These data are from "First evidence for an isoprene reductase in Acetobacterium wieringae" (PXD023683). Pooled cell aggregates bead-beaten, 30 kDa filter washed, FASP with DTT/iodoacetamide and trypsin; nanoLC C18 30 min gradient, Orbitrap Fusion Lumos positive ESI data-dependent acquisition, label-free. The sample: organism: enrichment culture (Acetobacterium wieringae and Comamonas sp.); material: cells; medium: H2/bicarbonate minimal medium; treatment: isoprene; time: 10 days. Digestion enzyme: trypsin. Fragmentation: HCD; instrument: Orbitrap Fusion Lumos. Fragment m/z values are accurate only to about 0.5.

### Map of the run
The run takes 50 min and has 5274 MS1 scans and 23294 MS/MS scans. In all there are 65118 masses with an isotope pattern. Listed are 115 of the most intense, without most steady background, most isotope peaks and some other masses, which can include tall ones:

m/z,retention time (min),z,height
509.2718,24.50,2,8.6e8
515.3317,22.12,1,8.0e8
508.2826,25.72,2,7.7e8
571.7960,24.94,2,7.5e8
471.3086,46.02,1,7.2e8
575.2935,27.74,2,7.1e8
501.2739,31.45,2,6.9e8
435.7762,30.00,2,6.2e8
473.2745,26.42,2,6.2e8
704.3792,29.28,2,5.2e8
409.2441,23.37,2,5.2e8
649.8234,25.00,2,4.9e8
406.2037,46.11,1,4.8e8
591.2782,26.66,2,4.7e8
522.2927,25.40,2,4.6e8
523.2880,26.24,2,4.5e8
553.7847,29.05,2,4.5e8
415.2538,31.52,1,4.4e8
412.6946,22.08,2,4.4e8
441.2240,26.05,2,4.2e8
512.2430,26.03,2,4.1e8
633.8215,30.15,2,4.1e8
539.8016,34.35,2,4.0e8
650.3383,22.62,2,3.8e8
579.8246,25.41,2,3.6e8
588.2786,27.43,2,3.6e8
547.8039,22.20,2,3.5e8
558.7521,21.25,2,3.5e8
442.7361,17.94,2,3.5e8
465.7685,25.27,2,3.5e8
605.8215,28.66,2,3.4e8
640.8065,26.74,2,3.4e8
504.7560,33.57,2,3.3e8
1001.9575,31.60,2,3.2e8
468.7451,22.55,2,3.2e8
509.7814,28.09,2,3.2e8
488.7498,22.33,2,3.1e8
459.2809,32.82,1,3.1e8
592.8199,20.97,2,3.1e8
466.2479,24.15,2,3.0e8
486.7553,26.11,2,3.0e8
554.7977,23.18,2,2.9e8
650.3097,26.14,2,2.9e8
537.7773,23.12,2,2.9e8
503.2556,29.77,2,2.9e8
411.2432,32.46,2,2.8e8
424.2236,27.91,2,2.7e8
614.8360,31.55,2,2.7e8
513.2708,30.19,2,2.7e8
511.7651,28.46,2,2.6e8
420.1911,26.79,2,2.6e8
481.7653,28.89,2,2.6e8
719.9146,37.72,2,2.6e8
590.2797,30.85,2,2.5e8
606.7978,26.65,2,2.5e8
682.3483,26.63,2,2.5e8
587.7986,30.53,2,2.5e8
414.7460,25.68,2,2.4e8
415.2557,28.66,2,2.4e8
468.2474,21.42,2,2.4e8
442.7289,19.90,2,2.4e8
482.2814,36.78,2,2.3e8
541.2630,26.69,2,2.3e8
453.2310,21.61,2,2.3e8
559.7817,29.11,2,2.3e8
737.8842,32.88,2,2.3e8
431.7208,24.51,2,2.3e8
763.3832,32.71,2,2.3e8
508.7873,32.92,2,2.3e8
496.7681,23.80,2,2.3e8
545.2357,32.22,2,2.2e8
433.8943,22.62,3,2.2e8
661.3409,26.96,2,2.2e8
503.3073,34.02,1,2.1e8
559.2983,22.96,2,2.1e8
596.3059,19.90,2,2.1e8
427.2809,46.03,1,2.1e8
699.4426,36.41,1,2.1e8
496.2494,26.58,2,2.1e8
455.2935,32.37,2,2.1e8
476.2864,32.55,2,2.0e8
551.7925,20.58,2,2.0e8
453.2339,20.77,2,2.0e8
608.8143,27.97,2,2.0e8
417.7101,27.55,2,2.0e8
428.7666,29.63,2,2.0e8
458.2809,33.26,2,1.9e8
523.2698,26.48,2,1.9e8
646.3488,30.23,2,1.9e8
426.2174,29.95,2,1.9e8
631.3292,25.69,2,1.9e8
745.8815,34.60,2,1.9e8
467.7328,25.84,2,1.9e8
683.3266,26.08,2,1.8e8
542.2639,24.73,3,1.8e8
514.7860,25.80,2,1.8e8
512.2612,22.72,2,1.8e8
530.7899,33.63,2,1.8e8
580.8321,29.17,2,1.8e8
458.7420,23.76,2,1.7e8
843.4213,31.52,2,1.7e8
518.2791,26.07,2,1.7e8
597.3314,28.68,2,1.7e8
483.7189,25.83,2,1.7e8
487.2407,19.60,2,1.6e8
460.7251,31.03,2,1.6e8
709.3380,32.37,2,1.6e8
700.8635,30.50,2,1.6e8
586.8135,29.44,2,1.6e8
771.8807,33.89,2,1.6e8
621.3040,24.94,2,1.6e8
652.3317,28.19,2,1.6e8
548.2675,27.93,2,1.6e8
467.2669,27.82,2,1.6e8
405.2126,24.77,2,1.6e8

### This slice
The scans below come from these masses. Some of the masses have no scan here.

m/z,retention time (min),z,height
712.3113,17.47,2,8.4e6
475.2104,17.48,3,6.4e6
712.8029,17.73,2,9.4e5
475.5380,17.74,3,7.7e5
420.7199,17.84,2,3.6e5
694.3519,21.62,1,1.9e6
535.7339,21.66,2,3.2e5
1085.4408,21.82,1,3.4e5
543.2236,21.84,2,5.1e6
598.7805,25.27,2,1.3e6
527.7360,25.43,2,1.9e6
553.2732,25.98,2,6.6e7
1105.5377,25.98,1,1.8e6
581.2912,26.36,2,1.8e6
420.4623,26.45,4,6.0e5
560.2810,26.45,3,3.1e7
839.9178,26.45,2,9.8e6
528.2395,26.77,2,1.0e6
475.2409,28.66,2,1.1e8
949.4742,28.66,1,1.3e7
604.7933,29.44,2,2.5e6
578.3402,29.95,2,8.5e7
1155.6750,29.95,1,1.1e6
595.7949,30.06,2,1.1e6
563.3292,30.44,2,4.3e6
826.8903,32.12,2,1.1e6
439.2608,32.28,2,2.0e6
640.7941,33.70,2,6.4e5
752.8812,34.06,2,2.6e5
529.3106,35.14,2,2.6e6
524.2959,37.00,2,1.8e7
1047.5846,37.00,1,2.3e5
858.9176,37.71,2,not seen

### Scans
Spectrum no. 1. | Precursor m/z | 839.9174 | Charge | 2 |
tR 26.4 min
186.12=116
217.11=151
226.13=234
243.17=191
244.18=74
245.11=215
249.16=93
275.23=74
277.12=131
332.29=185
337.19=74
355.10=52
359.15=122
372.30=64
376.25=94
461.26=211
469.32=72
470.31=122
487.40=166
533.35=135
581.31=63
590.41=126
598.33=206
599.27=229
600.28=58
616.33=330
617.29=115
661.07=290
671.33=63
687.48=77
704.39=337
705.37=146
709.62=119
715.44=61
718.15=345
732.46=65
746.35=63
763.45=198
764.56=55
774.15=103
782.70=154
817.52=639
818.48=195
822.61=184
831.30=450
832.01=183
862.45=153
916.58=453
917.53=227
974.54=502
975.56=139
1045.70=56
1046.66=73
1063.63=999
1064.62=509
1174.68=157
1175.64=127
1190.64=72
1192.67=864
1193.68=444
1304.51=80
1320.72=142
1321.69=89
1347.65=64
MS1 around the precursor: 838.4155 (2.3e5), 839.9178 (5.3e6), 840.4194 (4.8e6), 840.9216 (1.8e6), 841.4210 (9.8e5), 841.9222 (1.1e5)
Assignment: DENKEFVLNEEGKK
Conf.: 99%
Annotated peaks:
1063.63	y(9)
1192.67	y(10)
817.52	y(7)
1064.62	y(9) M+1
916.58	y(8)
831.30	prec-H2O^2
1193.68	y(10) M+1
718.15	y(12)^2
704.39	y(6)
616.33	b(5)
661.07	y(11)^2
599.27	b(5)-NH3
917.53	y(8) M+1
245.11	b(2)
461.26	y(4)
598.33	b(5)-H2O
763.45	b(6)
818.48	y(7) M+1
332.29	y(3)
487.40	b(4)
1174.68	y(10)-H2O
782.70	y(13)^2
862.45	b(7)
217.11	a(2)
705.37	y(6) M+1
1320.72	y(11)
975.56	b(8)
590.41	y(5)
470.31	b(4)-NH3
359.15	b(3)
617.29	b(5) M+1
1321.69	y(11) M+1
687.48	y(6)-NH3
275.23	y(2)
1046.66	y(9)-NH3
1190.64	a(10)
469.32	b(4)-H2O
1347.65	b(11)
746.35	b(6)-NH3
600.28	b(5)-NH3 M+1
1045.70	y(9)-H2O
764.56	b(6) M+1

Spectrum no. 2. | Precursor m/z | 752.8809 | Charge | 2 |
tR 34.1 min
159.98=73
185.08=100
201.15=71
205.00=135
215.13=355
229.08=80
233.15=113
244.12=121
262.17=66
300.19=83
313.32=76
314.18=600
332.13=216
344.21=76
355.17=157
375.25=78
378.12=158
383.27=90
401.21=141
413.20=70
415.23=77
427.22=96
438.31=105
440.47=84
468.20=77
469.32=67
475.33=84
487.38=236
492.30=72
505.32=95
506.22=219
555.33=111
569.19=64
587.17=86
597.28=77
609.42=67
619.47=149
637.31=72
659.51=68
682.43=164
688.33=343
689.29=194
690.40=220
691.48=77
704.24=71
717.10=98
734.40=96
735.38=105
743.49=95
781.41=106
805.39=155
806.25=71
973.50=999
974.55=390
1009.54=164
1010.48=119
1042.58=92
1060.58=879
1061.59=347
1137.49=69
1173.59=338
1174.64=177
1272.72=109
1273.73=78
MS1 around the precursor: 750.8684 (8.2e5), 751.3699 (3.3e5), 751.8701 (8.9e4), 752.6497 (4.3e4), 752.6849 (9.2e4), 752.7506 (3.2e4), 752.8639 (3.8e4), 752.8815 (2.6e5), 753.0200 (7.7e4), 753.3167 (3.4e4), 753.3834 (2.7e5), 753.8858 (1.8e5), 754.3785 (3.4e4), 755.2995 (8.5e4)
Assignment: MTVLSPADAIETEK
Conf.: 99%
Annotated peaks:
973.50	y(9)
1060.58	y(10)
314.18	b(3)-H2O
974.55	y(9) M+1
215.13	b(2)-H2O
1061.59	y(10) M+1
1173.59	y(11)
487.38	y(9)^2
690.40	y(6)
506.22	y(4)
332.13	b(3)
1174.64	y(11) M+1
682.43	b(7)-H2O
805.39	y(7)
619.47	y(5)
205.00	a(2)
233.15	b(2)
1272.72	y(12)
427.22	b(4)-H2O
1042.58	y(10)-H2O
1273.73	y(12) M+1
691.48	y(6) M+1
637.31	y(12)^2
806.25	y(7) M+1

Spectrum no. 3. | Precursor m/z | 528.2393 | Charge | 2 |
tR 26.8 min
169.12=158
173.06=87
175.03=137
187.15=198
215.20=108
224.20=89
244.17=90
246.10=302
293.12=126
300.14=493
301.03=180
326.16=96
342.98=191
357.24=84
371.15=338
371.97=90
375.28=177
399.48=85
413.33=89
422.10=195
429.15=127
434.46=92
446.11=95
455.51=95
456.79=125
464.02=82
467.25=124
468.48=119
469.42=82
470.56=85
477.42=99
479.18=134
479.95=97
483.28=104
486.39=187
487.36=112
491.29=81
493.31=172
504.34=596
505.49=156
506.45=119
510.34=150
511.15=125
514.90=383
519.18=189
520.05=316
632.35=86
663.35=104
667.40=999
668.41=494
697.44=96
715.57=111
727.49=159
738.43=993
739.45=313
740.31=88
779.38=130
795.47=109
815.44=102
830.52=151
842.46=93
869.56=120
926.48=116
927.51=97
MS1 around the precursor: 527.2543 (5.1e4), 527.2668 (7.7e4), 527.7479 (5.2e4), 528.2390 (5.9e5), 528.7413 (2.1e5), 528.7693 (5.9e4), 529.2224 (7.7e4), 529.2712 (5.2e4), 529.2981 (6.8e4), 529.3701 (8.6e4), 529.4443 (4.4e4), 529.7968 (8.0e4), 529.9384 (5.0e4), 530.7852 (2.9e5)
Assignment: EGMAYEEVK
Conf.: 99%
Annotated peaks:
667.40	y(5)
738.43	y(6)
504.34	y(4)
668.41	y(5) M+1
300.14	b(3)-H2O
371.15	b(4)-H2O
739.45	y(6) M+1
246.10	y(2)
187.15	b(2)
375.28	y(3)
169.12	b(2)-H2O
505.49	y(4) M+1
869.56	y(7)
926.48	y(8)
663.35	b(6)-H2O
371.97	b(4)-H2O M+1
357.24	y(3)-H2O
464.02	y(8)^2

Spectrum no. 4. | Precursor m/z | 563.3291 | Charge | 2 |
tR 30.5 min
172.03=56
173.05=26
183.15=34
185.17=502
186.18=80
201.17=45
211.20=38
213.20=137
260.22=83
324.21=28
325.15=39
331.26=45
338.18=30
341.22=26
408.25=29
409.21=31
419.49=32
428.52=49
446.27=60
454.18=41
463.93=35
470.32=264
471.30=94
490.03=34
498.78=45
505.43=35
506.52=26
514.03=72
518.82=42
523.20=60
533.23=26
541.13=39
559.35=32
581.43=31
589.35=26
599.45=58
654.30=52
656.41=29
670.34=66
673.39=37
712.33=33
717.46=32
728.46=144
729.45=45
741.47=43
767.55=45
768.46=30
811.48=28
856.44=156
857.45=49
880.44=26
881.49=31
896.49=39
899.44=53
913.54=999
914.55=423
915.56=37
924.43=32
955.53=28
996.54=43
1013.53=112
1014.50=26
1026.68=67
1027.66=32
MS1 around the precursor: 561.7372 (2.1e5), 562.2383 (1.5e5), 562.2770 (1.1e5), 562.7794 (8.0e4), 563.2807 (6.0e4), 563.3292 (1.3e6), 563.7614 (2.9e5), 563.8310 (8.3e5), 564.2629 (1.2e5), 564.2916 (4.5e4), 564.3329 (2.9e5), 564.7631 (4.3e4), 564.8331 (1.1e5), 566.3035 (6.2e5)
Assignment: VIGQEEPILK
Conf.: 99%
Annotated peaks:
913.54	y(8)
185.17	a(2)
914.55	y(8) M+1
470.32	y(4)
856.44	y(7)
728.46	y(6)
213.20	b(2)
471.30	y(4) M+1
260.22	y(2)
1026.68	y(9)
599.45	y(5)
857.45	y(7) M+1
729.45	y(6) M+1
896.49	y(8)-NH3
1027.66	y(9) M+1
581.43	y(5)-H2O
656.41	b(6)

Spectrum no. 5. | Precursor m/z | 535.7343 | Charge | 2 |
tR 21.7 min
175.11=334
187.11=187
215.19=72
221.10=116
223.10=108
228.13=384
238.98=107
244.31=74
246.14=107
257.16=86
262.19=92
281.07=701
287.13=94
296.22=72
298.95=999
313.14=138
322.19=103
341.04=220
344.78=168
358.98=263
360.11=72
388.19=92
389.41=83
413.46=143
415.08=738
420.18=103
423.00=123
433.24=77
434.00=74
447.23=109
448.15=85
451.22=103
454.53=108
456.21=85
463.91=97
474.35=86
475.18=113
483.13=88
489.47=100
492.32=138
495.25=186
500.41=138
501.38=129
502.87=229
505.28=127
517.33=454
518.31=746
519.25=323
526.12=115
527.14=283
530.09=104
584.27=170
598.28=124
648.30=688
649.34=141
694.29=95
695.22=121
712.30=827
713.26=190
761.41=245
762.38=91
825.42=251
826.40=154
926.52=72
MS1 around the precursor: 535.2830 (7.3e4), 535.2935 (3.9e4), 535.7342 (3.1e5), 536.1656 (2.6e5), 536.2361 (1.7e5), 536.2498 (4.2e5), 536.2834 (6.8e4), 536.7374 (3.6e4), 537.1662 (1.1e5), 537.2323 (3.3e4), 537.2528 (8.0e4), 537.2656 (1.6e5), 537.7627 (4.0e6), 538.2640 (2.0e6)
Assignment: GSTLNM(+15.99)EM(+15.99)R
Conf.: 99%
Annotated peaks:
712.30	y(5)
228.13	b(3)-H2O
175.11	y(1)
825.42	y(6)
713.26	y(5) M+1
826.40	y(6) M+1
413.46	y(6)^2
598.28	y(4)
695.22	y(5)-NH3
246.14	b(3)
451.22	y(3)
322.19	y(2)
463.91	y(7)^2
694.29	y(5)-H2O
456.21	b(5)-NH3
433.24	y(3)-H2O
926.52	y(7)

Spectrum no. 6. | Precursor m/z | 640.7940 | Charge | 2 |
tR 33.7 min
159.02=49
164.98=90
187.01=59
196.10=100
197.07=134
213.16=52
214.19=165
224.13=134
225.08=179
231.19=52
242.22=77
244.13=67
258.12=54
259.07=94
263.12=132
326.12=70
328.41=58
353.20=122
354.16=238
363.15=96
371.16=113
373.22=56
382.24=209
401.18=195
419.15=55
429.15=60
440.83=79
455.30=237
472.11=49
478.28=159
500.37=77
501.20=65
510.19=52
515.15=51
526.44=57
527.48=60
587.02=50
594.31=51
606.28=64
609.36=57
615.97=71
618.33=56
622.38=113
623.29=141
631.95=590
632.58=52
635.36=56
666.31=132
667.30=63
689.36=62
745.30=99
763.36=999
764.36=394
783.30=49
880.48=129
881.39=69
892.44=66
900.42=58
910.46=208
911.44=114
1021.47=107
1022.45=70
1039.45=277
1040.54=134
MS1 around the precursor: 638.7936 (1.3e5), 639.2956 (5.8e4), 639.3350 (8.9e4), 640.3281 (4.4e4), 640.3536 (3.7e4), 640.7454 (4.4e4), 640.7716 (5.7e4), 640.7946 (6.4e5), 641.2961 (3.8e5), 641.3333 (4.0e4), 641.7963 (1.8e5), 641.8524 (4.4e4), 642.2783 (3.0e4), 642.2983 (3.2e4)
Assignment: QLEFPGMDSEK
Conf.: 98%
Annotated peaks:
763.36	y(7)
631.95	prec-H2O^2
764.36	y(7) M+1
1039.45	y(9)
354.16	b(3)-NH3
382.24	y(7)^2
910.46	y(8)
225.08	b(2)-NH3
214.19	a(2)
478.28	y(4)
224.13	b(2)-H2O
1040.54	y(9) M+1
666.31	y(6)
353.20	b(3)-H2O
911.44	y(8) M+1
371.16	b(3)
1021.47	y(9)-H2O
745.30	y(7)-H2O
363.15	y(3)
259.07	y(2)-NH3
500.37	b(4)-H2O
242.22	b(2)
892.44	y(8)-H2O
667.30	y(6) M+1
900.42	b(8)-H2O
609.36	y(5)
258.12	y(2)-H2O

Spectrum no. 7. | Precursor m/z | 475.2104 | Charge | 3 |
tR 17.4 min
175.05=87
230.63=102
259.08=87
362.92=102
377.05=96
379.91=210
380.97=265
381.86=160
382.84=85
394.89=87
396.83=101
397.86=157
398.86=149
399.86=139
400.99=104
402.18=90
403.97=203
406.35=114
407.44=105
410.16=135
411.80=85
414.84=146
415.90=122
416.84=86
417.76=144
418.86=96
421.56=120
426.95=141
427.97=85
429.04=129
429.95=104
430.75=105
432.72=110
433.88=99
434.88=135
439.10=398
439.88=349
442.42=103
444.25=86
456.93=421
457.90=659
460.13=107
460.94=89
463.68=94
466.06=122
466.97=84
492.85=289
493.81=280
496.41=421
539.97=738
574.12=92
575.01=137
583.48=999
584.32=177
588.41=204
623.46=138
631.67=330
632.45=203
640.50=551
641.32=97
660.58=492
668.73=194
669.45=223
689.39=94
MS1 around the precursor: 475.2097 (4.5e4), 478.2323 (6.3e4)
Assignment: SGNSSNASSGDRER
Conf.: 99%
Annotated peaks:
583.48	y(11)^2
539.97	y(10)^2
640.50	y(12)^2
496.41	y(9)^2
439.10	y(8)^2
403.97	y(7)^2
460.13	y(3)
396.83	b(9)^2
175.05	y(1)
259.08	b(3)

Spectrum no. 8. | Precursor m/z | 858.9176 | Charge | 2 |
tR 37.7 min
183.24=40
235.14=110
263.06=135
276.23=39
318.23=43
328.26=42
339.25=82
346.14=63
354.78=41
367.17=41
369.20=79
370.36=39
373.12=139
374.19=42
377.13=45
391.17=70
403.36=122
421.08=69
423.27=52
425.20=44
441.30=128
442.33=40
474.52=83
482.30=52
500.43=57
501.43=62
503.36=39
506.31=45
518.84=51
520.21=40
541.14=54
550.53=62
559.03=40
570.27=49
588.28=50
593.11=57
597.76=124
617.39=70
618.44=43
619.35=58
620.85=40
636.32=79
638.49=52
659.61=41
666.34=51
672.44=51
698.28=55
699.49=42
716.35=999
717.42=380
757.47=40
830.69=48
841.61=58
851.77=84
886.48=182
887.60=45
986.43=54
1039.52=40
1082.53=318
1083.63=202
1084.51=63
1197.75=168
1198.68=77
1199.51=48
Assignment: DFTGVDPVGIPLDDEK
Conf.: 99%
Annotated peaks:
716.35	y(6)
717.42	y(6) M+1
1082.53	y(10)
1083.63	y(10) M+1
886.48	y(8)
1197.75	y(11)
373.12	y(3)-H2O
263.06	b(2)
235.14	a(2)
1198.68	y(11) M+1
391.17	y(3)
421.08	b(4)
346.14	b(3)-H2O
619.35	y(5)
698.28	y(6)-H2O
506.31	y(4)
887.60	y(8) M+1
520.21	b(5)
276.23	y(2)

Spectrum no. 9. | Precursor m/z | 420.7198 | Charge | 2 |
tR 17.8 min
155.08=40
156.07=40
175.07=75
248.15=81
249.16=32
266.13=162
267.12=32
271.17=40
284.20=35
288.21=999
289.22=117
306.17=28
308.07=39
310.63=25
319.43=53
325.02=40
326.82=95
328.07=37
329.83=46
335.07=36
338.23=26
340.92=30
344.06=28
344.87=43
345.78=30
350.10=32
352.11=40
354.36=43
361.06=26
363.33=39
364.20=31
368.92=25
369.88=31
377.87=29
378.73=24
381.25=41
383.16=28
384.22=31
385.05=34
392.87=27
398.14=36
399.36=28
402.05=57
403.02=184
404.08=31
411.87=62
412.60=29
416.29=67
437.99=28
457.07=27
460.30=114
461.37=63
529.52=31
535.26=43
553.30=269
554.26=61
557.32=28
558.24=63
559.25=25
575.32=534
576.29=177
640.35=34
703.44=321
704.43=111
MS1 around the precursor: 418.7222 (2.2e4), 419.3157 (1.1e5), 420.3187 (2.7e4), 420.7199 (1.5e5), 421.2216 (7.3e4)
Assignment: ETGQHLR
Conf.: 60%
Other candidates: HQDTLAR, probability 10%
Annotated peaks, assuming the first:
288.21	y(2) or b(3)
553.30	y(4) or b(5)
175.07	y(1)
416.29	b(4)

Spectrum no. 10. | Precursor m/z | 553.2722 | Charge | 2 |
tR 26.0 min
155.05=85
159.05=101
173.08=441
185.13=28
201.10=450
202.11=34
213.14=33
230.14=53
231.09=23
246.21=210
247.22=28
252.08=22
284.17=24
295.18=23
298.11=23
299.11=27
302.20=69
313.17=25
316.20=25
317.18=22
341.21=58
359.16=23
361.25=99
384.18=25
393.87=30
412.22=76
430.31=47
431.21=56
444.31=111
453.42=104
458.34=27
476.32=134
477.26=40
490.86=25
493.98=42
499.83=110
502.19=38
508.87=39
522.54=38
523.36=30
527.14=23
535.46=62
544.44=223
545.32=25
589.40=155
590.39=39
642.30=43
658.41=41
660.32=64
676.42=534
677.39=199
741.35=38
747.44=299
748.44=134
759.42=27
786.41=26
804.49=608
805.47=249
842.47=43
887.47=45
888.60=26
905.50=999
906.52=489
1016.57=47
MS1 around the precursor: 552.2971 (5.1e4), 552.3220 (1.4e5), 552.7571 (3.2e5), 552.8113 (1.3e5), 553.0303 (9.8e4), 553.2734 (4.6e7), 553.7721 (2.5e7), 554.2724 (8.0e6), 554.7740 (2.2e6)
Assignment: AETGASLDDVK
Conf.: 99%
Annotated peaks:
905.50	y(9)
804.49	y(8)
676.42	y(6)
906.52	y(9) M+1
201.10	b(2)
173.08	a(2)
747.44	y(7)
805.47	y(8) M+1
544.44	prec-H2O^2
246.21	y(2)
677.39	y(6) M+1
589.40	y(5)
748.44	y(7) M+1
476.32	y(4)
444.31	y(9)-H2O^2
453.42	y(9)^2
361.25	y(3)
412.22	b(5)-H2O
302.20	b(3)
341.21	b(4)-H2O
430.31	b(5)
1016.57	y(10)-H2O
887.47	y(9)-H2O
842.47	b(9)-H2O
658.41	y(6)-H2O
477.26	y(4) M+1
590.39	y(5) M+1
458.34	y(4)-H2O
786.41	y(8)-H2O
888.60	y(9)-H2O M+1
284.17	b(3)-H2O
359.16	b(4)
295.18	y(5)^2

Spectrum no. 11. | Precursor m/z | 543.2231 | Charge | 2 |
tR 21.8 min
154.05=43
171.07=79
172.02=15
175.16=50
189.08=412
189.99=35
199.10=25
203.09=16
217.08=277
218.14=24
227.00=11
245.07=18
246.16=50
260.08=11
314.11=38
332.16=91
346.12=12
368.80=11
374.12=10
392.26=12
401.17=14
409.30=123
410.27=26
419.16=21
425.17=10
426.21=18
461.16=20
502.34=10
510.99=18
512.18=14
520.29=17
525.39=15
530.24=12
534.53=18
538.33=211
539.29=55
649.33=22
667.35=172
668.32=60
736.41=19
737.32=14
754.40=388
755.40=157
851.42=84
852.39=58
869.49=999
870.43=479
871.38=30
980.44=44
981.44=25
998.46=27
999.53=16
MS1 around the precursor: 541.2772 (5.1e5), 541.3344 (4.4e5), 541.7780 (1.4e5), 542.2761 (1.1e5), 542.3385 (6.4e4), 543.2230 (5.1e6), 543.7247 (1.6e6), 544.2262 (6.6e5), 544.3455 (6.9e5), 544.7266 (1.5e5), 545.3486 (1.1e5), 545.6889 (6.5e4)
Assignment: SEDSEEYAR
Conf.: 99%
Annotated peaks:
869.49	y(7)
870.43	y(7) M+1
189.08	a(2)
754.40	y(6)
217.08	b(2)
538.33	y(4)
667.35	y(5)
755.40	y(6) M+1
409.30	y(3)
332.16	b(3)
851.42	y(7)-H2O
668.32	y(5) M+1
539.29	y(4) M+1
246.16	y(2)
175.16	y(1)
980.44	y(8)-H2O
314.11	b(3)-H2O
998.46	y(8)
410.27	y(3) M+1
199.10	b(2)-H2O
419.16	b(4)
999.53	y(8) M+1

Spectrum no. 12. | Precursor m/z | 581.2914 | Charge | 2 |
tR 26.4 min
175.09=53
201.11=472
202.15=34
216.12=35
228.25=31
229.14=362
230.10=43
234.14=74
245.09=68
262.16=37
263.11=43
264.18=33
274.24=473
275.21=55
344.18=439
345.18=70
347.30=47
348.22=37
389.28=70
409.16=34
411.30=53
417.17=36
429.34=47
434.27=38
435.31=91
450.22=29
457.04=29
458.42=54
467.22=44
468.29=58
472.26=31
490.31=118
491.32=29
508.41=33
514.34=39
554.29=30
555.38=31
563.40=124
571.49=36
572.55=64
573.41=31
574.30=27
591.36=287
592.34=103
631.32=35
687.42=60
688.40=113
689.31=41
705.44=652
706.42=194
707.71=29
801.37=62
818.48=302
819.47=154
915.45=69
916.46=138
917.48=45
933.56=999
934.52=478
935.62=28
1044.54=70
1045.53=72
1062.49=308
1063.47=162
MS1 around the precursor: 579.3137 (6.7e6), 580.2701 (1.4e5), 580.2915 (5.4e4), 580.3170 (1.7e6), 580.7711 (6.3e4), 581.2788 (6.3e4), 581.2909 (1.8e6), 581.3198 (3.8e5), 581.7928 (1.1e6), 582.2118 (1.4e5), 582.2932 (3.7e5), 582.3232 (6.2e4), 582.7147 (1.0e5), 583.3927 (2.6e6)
Assignment: VEDLNTTDVR
Conf.: 99%
Annotated peaks:
933.56	y(8)
705.44	y(6)
934.52	y(8) M+1
274.24	y(2)
201.11	a(2)
344.18	b(3)
229.14	b(2)
1062.49	y(9)
818.48	y(7)
591.36	y(5)
706.42	y(6) M+1
1063.47	y(9) M+1
819.47	y(7) M+1
916.46	y(8)-NH3
490.31	y(4)
688.40	y(6)-NH3
592.34	y(5) M+1
1045.53	y(9)-NH3
1044.54	y(9)-H2O
389.28	y(3)
915.45	y(8)-H2O
801.37	y(7)-NH3
687.42	y(6)-H2O
175.09	y(1)
429.34	a(4)
917.48	y(8)-NH3 M+1
689.31	y(6)-NH3 M+1
472.26	y(4)-H2O
554.29	b(5)-NH3
491.32	y(4) M+1

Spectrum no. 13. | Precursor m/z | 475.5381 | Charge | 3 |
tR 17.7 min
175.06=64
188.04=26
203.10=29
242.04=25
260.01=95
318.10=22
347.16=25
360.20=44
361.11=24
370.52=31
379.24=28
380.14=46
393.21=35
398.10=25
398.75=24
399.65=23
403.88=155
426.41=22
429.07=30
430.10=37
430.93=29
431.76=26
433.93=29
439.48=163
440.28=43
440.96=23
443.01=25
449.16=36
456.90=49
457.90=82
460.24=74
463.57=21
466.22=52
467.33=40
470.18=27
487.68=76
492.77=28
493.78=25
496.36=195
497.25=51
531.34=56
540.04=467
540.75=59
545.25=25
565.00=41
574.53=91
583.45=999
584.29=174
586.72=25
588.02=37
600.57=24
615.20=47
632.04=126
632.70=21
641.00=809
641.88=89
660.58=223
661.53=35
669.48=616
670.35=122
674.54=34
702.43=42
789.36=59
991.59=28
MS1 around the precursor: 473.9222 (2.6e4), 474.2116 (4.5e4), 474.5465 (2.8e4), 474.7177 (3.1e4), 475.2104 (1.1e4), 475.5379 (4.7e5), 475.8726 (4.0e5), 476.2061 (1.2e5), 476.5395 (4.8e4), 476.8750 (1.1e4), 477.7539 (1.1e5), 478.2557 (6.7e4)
Compared with scan 7, the neutral mass is about 0.98 Da heavier. Recurring here: that scan's y(1), y(3), y(7)^2, y(8)^2, y(9)^2, y(10)^2, y(11)^2 and y(12)^2.
Assignment: SGN(+0.98)SSNASSGDRER
Conf.: 98%
Annotated peaks:
583.45	y(11)^2
641.00	y(12)^2
669.48	y(13)^2
540.04	y(10)^2
660.58	y(13)-H2O^2 or y(13)-NH3^2
496.36	y(9)^2
439.48	y(8)^2
403.88	y(7)^2
632.04	y(5) or y(12)-H2O^2
260.01	b(3)
574.53	y(11)-H2O^2 or y(11)-NH3^2
460.24	y(3)
175.06	y(1)
347.16	b(4)
242.04	b(3)-H2O

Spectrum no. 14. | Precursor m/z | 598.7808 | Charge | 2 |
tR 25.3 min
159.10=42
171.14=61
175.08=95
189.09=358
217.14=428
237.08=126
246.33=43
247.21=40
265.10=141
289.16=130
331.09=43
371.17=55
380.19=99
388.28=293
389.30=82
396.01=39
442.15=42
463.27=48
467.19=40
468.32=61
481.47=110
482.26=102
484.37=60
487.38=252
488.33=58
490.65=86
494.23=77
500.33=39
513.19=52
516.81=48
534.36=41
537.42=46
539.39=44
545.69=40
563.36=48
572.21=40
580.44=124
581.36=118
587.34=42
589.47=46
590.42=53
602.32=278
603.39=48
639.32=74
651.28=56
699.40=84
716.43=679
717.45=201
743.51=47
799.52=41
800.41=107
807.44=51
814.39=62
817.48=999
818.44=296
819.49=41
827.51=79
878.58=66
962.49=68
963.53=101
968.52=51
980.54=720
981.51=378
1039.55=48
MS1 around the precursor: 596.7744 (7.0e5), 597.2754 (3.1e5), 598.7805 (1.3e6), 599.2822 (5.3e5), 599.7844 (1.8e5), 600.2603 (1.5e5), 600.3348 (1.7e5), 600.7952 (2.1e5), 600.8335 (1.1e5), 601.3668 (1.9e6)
Assignment: SEYTNDVVNR
Conf.: 99%
Annotated peaks:
817.48	y(7)
980.54	y(8)
716.43	y(6)
217.14	b(2)
981.51	y(8) M+1
189.09	a(2)
818.44	y(7) M+1
388.28	y(3)
602.32	y(5)
487.38	y(4)
717.45	y(6) M+1
289.16	y(2)
800.41	y(7)-NH3
963.53	y(8)-NH3
380.19	b(3)
175.08	y(1)
490.65	y(8)^2
699.40	y(6)-NH3
389.30	y(3) M+1
962.49	y(8)-H2O
488.33	y(4) M+1
371.17	y(3)-NH3
603.39	y(5) M+1
463.27	b(4)-H2O
799.52	y(7)-H2O

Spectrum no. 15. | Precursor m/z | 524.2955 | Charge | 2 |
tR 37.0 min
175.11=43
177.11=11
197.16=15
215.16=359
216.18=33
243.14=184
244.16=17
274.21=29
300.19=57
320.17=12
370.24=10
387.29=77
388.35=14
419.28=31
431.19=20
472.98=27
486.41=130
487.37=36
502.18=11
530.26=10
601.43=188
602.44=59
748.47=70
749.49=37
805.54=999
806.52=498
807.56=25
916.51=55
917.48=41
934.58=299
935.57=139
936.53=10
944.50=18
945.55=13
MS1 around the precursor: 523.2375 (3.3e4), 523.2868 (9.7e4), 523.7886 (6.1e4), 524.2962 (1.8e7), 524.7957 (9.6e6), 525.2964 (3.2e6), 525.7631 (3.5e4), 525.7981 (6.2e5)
Assignment: LEGFDVLVR
Conf.: 99%
Annotated peaks:
805.54	y(7)
806.52	y(7) M+1
215.16	a(2)
934.58	y(8)
601.43	y(5)
243.14	b(2)
935.57	y(8) M+1
486.41	y(4)
387.29	y(3)
748.47	y(6)
602.44	y(5) M+1
300.19	b(3)
916.51	y(8)-H2O
175.11	y(1)
749.49	y(6) M+1
487.37	y(4) M+1
419.28	a(4)
274.21	y(2)
388.35	y(3) M+1

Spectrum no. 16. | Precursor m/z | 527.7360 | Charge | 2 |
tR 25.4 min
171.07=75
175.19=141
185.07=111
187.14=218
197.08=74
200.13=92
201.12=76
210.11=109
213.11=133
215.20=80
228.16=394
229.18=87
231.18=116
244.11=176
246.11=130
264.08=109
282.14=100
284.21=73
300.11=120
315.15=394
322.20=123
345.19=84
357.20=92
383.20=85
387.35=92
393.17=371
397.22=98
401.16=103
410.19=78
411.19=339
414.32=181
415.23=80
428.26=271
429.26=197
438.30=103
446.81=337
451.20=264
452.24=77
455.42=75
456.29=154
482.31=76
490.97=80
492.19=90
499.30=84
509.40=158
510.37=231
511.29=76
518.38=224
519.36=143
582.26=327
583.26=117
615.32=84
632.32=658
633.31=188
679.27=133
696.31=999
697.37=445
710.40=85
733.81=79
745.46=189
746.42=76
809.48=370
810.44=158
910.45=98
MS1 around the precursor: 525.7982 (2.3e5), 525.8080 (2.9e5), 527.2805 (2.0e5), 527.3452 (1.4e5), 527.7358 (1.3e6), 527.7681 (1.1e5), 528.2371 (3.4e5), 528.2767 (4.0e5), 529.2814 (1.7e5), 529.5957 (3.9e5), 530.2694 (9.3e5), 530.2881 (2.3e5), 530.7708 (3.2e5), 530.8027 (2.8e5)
Compared with scan 5, this peptide measures about 16.00 Da lighter. Recurring here: scan 5's b(3), y(1), y(2) and y(3). Moved by the same mass: that scan's y(4) to 582.26, y(5) to 696.31, y(6) to 809.48, y(7) to 910.45.
Assignment: GSTLNMEM(+15.99)R
Conf.: 98%
Annotated peaks:
696.31	y(5)
697.37	y(5) M+1
228.16	b(3)-H2O
809.48	y(6)
582.26	y(4)
451.20	y(3)
810.44	y(6) M+1
175.19	y(1)
679.27	y(5)-NH3
246.11	b(3)
322.20	y(2)
583.26	y(4) M+1
910.45	y(7)
499.30	y(8)^2
452.24	y(3) M+1

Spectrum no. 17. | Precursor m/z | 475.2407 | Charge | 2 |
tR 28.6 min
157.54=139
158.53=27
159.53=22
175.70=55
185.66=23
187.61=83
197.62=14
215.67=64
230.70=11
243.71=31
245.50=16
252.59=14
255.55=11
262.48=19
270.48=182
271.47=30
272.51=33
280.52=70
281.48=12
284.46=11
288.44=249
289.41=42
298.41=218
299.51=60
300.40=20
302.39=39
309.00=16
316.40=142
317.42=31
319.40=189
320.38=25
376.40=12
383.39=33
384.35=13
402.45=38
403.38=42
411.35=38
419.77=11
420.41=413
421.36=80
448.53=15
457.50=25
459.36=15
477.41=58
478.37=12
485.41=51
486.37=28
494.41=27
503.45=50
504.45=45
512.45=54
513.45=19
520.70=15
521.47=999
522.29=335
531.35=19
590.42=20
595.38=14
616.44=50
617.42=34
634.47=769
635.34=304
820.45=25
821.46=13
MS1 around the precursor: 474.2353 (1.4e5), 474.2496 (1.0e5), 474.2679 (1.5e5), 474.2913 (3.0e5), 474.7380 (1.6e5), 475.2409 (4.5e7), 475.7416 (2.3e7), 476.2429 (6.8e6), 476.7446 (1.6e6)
Assignment: EWITTGSR
Conf.: 98%
Annotated peaks:
521.47	y(5)
634.47	y(6)
420.41	y(4)
522.29	y(5) M+1
635.34	y(6) M+1
288.44	a(2)
298.41	b(2)-H2O
319.40	y(3)
316.40	b(2)
421.36	y(4) M+1
512.45	b(4)-H2O
616.44	y(6)-H2O
503.45	y(5)-H2O
403.38	y(4)-NH3
302.39	y(3)-NH3
411.35	b(3)-H2O
513.45	b(4)-H2O M+1

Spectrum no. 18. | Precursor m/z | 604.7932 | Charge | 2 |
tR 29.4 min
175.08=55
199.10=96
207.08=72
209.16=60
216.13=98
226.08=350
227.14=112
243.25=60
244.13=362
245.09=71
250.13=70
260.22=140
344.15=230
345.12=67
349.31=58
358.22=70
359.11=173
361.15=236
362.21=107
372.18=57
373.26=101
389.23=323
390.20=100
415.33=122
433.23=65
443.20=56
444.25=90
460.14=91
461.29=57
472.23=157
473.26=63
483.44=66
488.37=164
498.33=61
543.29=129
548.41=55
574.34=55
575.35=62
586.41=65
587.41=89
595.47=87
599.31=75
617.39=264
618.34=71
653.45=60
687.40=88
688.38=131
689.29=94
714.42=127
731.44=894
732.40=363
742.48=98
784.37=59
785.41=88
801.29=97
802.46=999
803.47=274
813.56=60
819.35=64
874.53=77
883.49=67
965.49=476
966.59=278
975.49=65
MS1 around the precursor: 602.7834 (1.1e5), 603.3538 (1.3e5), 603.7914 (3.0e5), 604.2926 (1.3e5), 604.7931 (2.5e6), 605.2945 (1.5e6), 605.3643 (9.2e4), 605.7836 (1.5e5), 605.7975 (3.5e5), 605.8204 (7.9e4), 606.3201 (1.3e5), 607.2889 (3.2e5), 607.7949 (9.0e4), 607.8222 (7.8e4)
Assignment: ENYANEDLIK
Conf.: 99%
Annotated peaks:
802.46	y(7)
731.44	y(6)
965.49	y(8)
732.40	y(6) M+1
244.13	b(2)
226.08	b(2)-H2O
389.23	b(3)-H2O
966.59	y(8) M+1
803.47	y(7) M+1
617.39	y(5)
488.37	y(4)
260.22	y(2)
714.42	y(6)-NH3
373.26	y(3)
216.13	a(2)
460.14	b(4)-H2O
785.41	y(7)-NH3
599.31	y(5)-H2O
618.34	y(5) M+1
483.44	y(8)^2
819.35	b(7)-NH3
575.35	b(5)-NH3
243.25	y(2)-NH3
784.37	y(7)-H2O
574.34	b(5)-H2O

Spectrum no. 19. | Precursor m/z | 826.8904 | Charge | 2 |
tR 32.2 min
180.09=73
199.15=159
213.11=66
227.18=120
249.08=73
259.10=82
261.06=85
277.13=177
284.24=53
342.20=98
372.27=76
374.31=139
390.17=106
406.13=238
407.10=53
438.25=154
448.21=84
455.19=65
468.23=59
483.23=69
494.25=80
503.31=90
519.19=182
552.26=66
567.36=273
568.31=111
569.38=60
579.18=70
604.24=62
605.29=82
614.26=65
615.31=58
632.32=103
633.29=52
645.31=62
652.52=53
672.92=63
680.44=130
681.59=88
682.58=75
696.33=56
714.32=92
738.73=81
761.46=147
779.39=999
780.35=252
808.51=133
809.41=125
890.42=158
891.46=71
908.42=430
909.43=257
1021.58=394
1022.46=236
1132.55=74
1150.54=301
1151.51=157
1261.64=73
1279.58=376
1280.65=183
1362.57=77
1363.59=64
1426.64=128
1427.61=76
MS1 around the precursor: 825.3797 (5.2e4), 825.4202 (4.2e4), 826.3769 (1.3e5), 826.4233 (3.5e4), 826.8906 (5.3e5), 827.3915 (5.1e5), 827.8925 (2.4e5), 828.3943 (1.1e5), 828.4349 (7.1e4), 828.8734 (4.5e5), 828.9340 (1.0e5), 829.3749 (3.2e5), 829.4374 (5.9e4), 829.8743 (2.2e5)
Assignment: ILM(+15.99)EEIEPDEGSFK
Conf.: 99%
Annotated peaks:
779.39	y(7)
908.42	y(8)
1021.58	y(9)
1279.58	y(11)
1150.54	y(10)
567.36	y(5)
909.43	y(8) M+1
780.35	y(7) M+1
1022.46	y(9) M+1
1280.65	y(11) M+1
277.13	y(2)-NH3
199.15	a(2)
890.42	y(8)-H2O
1151.51	y(10) M+1
438.25	y(4)
761.46	y(7)-H2O or y(13)-H2O^2
374.31	b(3)
1426.64	y(12)
227.18	b(2)
568.31	y(5) M+1
390.17	y(7)^2
632.32	b(5)
503.31	b(4)
1427.61	y(12) M+1
1132.55	y(10)-H2O
1261.64	y(11)-H2O
614.26	b(5)-H2O
604.24	a(5)
633.29	b(5) M+1

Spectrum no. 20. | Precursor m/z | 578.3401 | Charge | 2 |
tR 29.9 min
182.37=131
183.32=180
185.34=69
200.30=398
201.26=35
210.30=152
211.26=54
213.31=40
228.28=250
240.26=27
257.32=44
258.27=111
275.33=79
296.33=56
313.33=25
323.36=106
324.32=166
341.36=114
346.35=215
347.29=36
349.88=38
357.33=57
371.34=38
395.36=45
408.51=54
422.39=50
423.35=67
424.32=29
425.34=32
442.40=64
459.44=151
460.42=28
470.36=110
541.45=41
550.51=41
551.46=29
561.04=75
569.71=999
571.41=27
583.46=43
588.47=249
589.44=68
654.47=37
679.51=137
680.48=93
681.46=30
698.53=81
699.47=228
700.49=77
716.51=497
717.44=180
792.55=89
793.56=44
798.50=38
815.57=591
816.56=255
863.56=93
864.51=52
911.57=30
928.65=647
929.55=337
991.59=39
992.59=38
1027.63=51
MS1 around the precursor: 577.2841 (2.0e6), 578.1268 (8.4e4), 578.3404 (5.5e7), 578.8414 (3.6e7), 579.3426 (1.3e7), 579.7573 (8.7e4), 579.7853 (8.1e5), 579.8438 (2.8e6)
Assignment: QVIVQEIAQK
Conf.: 99%
Annotated peaks:
569.71	prec-H2O^2
928.65	y(8)
815.57	y(7)
716.51	y(6)
200.30	a(2)
929.55	y(8) M+1
816.56	y(7) M+1
228.28	b(2)
588.47	y(5)
699.47	y(6)-NH3
346.35	y(3)
717.44	y(6) M+1
324.32	b(3)-NH3
210.30	b(2)-H2O
459.44	y(4)
679.51	b(6)-H2O
341.36	b(3)
258.27	y(2)-NH3
323.36	b(3)-H2O
863.56	b(8)-H2O
792.55	b(7)-H2O
698.53	y(6)-H2O
275.33	y(2)
700.49	y(6)-NH3 M+1
589.44	y(5) M+1
423.35	b(4)-NH3
442.40	y(4)-NH3
408.51	y(7)^2
422.39	b(4)-H2O
257.32	y(2)-H2O
550.51	b(5)-H2O
991.59	b(9)-H2O
798.50	y(7)-NH3
911.57	y(8)-NH3
460.42	y(4) M+1
571.41	y(5)-NH3
313.33	a(3)

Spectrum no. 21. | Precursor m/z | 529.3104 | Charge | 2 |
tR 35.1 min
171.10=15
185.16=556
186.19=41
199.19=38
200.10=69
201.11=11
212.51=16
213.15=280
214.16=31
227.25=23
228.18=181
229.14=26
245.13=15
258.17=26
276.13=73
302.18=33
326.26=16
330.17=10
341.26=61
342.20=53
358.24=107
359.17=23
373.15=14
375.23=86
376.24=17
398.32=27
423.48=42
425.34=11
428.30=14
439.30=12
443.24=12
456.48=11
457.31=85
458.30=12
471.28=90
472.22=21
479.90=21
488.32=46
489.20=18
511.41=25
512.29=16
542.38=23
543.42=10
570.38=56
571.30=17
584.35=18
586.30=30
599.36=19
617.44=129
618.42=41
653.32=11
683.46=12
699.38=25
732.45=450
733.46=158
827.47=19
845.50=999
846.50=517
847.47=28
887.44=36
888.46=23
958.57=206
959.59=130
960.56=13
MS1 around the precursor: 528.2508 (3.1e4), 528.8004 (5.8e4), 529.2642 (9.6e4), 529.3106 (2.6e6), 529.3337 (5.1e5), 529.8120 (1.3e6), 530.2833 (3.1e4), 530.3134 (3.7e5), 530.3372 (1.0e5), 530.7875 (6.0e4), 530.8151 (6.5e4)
Assignment: VLIDELVEK
Conf.: 99%
Annotated peaks:
845.50	y(7)
185.16	a(2)
846.50	y(7) M+1
732.45	y(6)
213.15	b(2)
958.57	y(8)
733.46	y(6) M+1
959.59	y(8) M+1
617.44	y(5)
358.24	y(3)-NH3
471.28	y(4)-NH3
375.23	y(3)
276.13	y(2)
570.38	b(5)
488.32	y(4)
618.42	y(5) M+1
258.17	y(2)-H2O
359.17	y(3)-NH3 M+1
542.38	a(5)
472.22	y(4)-NH3 M+1
479.90	y(8)^2
489.20	y(4) M+1
376.24	y(3) M+1
571.30	b(5) M+1
683.46	b(6)

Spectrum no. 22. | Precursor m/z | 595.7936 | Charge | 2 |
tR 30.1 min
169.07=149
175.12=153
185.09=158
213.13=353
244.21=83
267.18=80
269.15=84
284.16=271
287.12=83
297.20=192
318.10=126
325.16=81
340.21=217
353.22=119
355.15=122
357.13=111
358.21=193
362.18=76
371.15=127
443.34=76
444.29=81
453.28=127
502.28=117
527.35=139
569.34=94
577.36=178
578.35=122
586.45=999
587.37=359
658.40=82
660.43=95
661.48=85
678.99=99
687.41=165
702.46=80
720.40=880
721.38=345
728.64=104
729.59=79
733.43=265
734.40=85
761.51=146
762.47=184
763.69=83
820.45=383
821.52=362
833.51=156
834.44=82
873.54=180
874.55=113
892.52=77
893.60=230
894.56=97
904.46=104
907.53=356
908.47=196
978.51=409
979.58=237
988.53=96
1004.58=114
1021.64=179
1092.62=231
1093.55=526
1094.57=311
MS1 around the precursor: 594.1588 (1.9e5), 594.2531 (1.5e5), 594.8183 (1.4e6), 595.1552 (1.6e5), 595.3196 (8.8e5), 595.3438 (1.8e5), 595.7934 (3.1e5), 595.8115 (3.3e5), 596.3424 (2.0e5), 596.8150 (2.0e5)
Assignment: PDASSFPSGGLR
Conf.: 99%
Annotated peaks:
586.45	y(6)
1093.55	y(11)
978.51	y(10)
820.45	y(8)
587.37	y(6) M+1
907.53	y(9)
213.13	b(2)
1094.57	y(11) M+1
284.16	b(3)
733.43	y(7)
979.58	y(10) M+1
908.47	y(9) M+1
185.09	a(2)
175.12	y(1)
371.15	b(4)
353.22	b(4)-H2O
988.53	a(11)
569.34	y(6)-NH3
734.40	y(7) M+1
702.46	b(7)

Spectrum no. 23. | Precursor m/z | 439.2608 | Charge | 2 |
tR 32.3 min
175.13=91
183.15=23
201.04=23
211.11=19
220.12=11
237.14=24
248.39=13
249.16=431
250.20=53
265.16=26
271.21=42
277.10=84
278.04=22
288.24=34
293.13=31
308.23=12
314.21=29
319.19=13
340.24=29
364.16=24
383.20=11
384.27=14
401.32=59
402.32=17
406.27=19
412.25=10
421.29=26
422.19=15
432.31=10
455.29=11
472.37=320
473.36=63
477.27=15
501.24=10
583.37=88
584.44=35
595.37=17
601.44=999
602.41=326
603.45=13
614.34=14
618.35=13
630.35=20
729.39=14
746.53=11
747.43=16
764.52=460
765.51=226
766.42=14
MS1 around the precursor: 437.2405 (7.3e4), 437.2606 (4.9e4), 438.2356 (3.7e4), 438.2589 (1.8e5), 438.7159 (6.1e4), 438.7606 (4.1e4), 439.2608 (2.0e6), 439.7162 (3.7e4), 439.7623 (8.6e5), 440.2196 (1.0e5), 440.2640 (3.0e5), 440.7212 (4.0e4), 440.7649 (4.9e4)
Assignment: LYEALIR
Conf.: 50%
Other candidates: IYEALLR, probability 50%
Annotated peaks, assuming the first:
601.44	y(5)
764.52	y(6)
249.16	a(2)
602.41	y(5) M+1
472.37	y(4)
765.51	y(6) M+1
175.13	y(1)
583.37	y(5)-H2O
277.10	b(2)
473.36	y(4) M+1
401.32	y(3)
271.21	y(2)-NH3
288.24	y(2)
402.32	y(3) M+1

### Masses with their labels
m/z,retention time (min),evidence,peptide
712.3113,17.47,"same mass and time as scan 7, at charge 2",SGNSSNASSGDRER
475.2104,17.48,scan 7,SGNSSNASSGDRER
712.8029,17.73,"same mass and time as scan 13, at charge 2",SGN(+0.98)SSNASSGDRER
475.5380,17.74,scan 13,SGN(+0.98)SSNASSGDRER
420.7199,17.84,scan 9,ETGQHLR (uncertain)
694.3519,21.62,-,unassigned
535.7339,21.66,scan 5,GSTLNM(+15.99)EM(+15.99)R
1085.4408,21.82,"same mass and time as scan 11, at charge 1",SEDSEEYAR
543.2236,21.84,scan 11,SEDSEEYAR
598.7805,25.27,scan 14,SEYTNDVVNR
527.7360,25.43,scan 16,GSTLNMEM(+15.99)R
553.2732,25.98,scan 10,AETGASLDDVK
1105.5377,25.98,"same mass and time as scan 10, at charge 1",AETGASLDDVK
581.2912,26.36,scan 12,VEDLNTTDVR
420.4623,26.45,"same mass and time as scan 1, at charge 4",DENKEFVLNEEGKK
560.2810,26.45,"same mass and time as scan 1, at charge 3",DENKEFVLNEEGKK
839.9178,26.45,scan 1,DENKEFVLNEEGKK
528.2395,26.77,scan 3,EGMAYEEVK
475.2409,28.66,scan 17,EWITTGSR
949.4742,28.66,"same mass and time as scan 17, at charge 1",EWITTGSR
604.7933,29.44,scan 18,ENYANEDLIK
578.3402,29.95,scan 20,QVIVQEIAQK
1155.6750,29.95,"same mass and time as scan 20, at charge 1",QVIVQEIAQK
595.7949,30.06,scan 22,PDASSFPSGGLR
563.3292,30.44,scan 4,VIGQEEPILK
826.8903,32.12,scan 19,ILM(+15.99)EEIEPDEGSFK
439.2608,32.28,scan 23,LYEALIR (I or L uncertain)
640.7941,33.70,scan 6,QLEFPGMDSEK
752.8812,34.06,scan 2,MTVLSPADAIETEK
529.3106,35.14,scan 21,VLIDELVEK
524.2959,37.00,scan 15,LEGFDVLVR
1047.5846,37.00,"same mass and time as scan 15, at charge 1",LEGFDVLVR
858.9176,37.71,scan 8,DFTGVDPVGIPLDDEK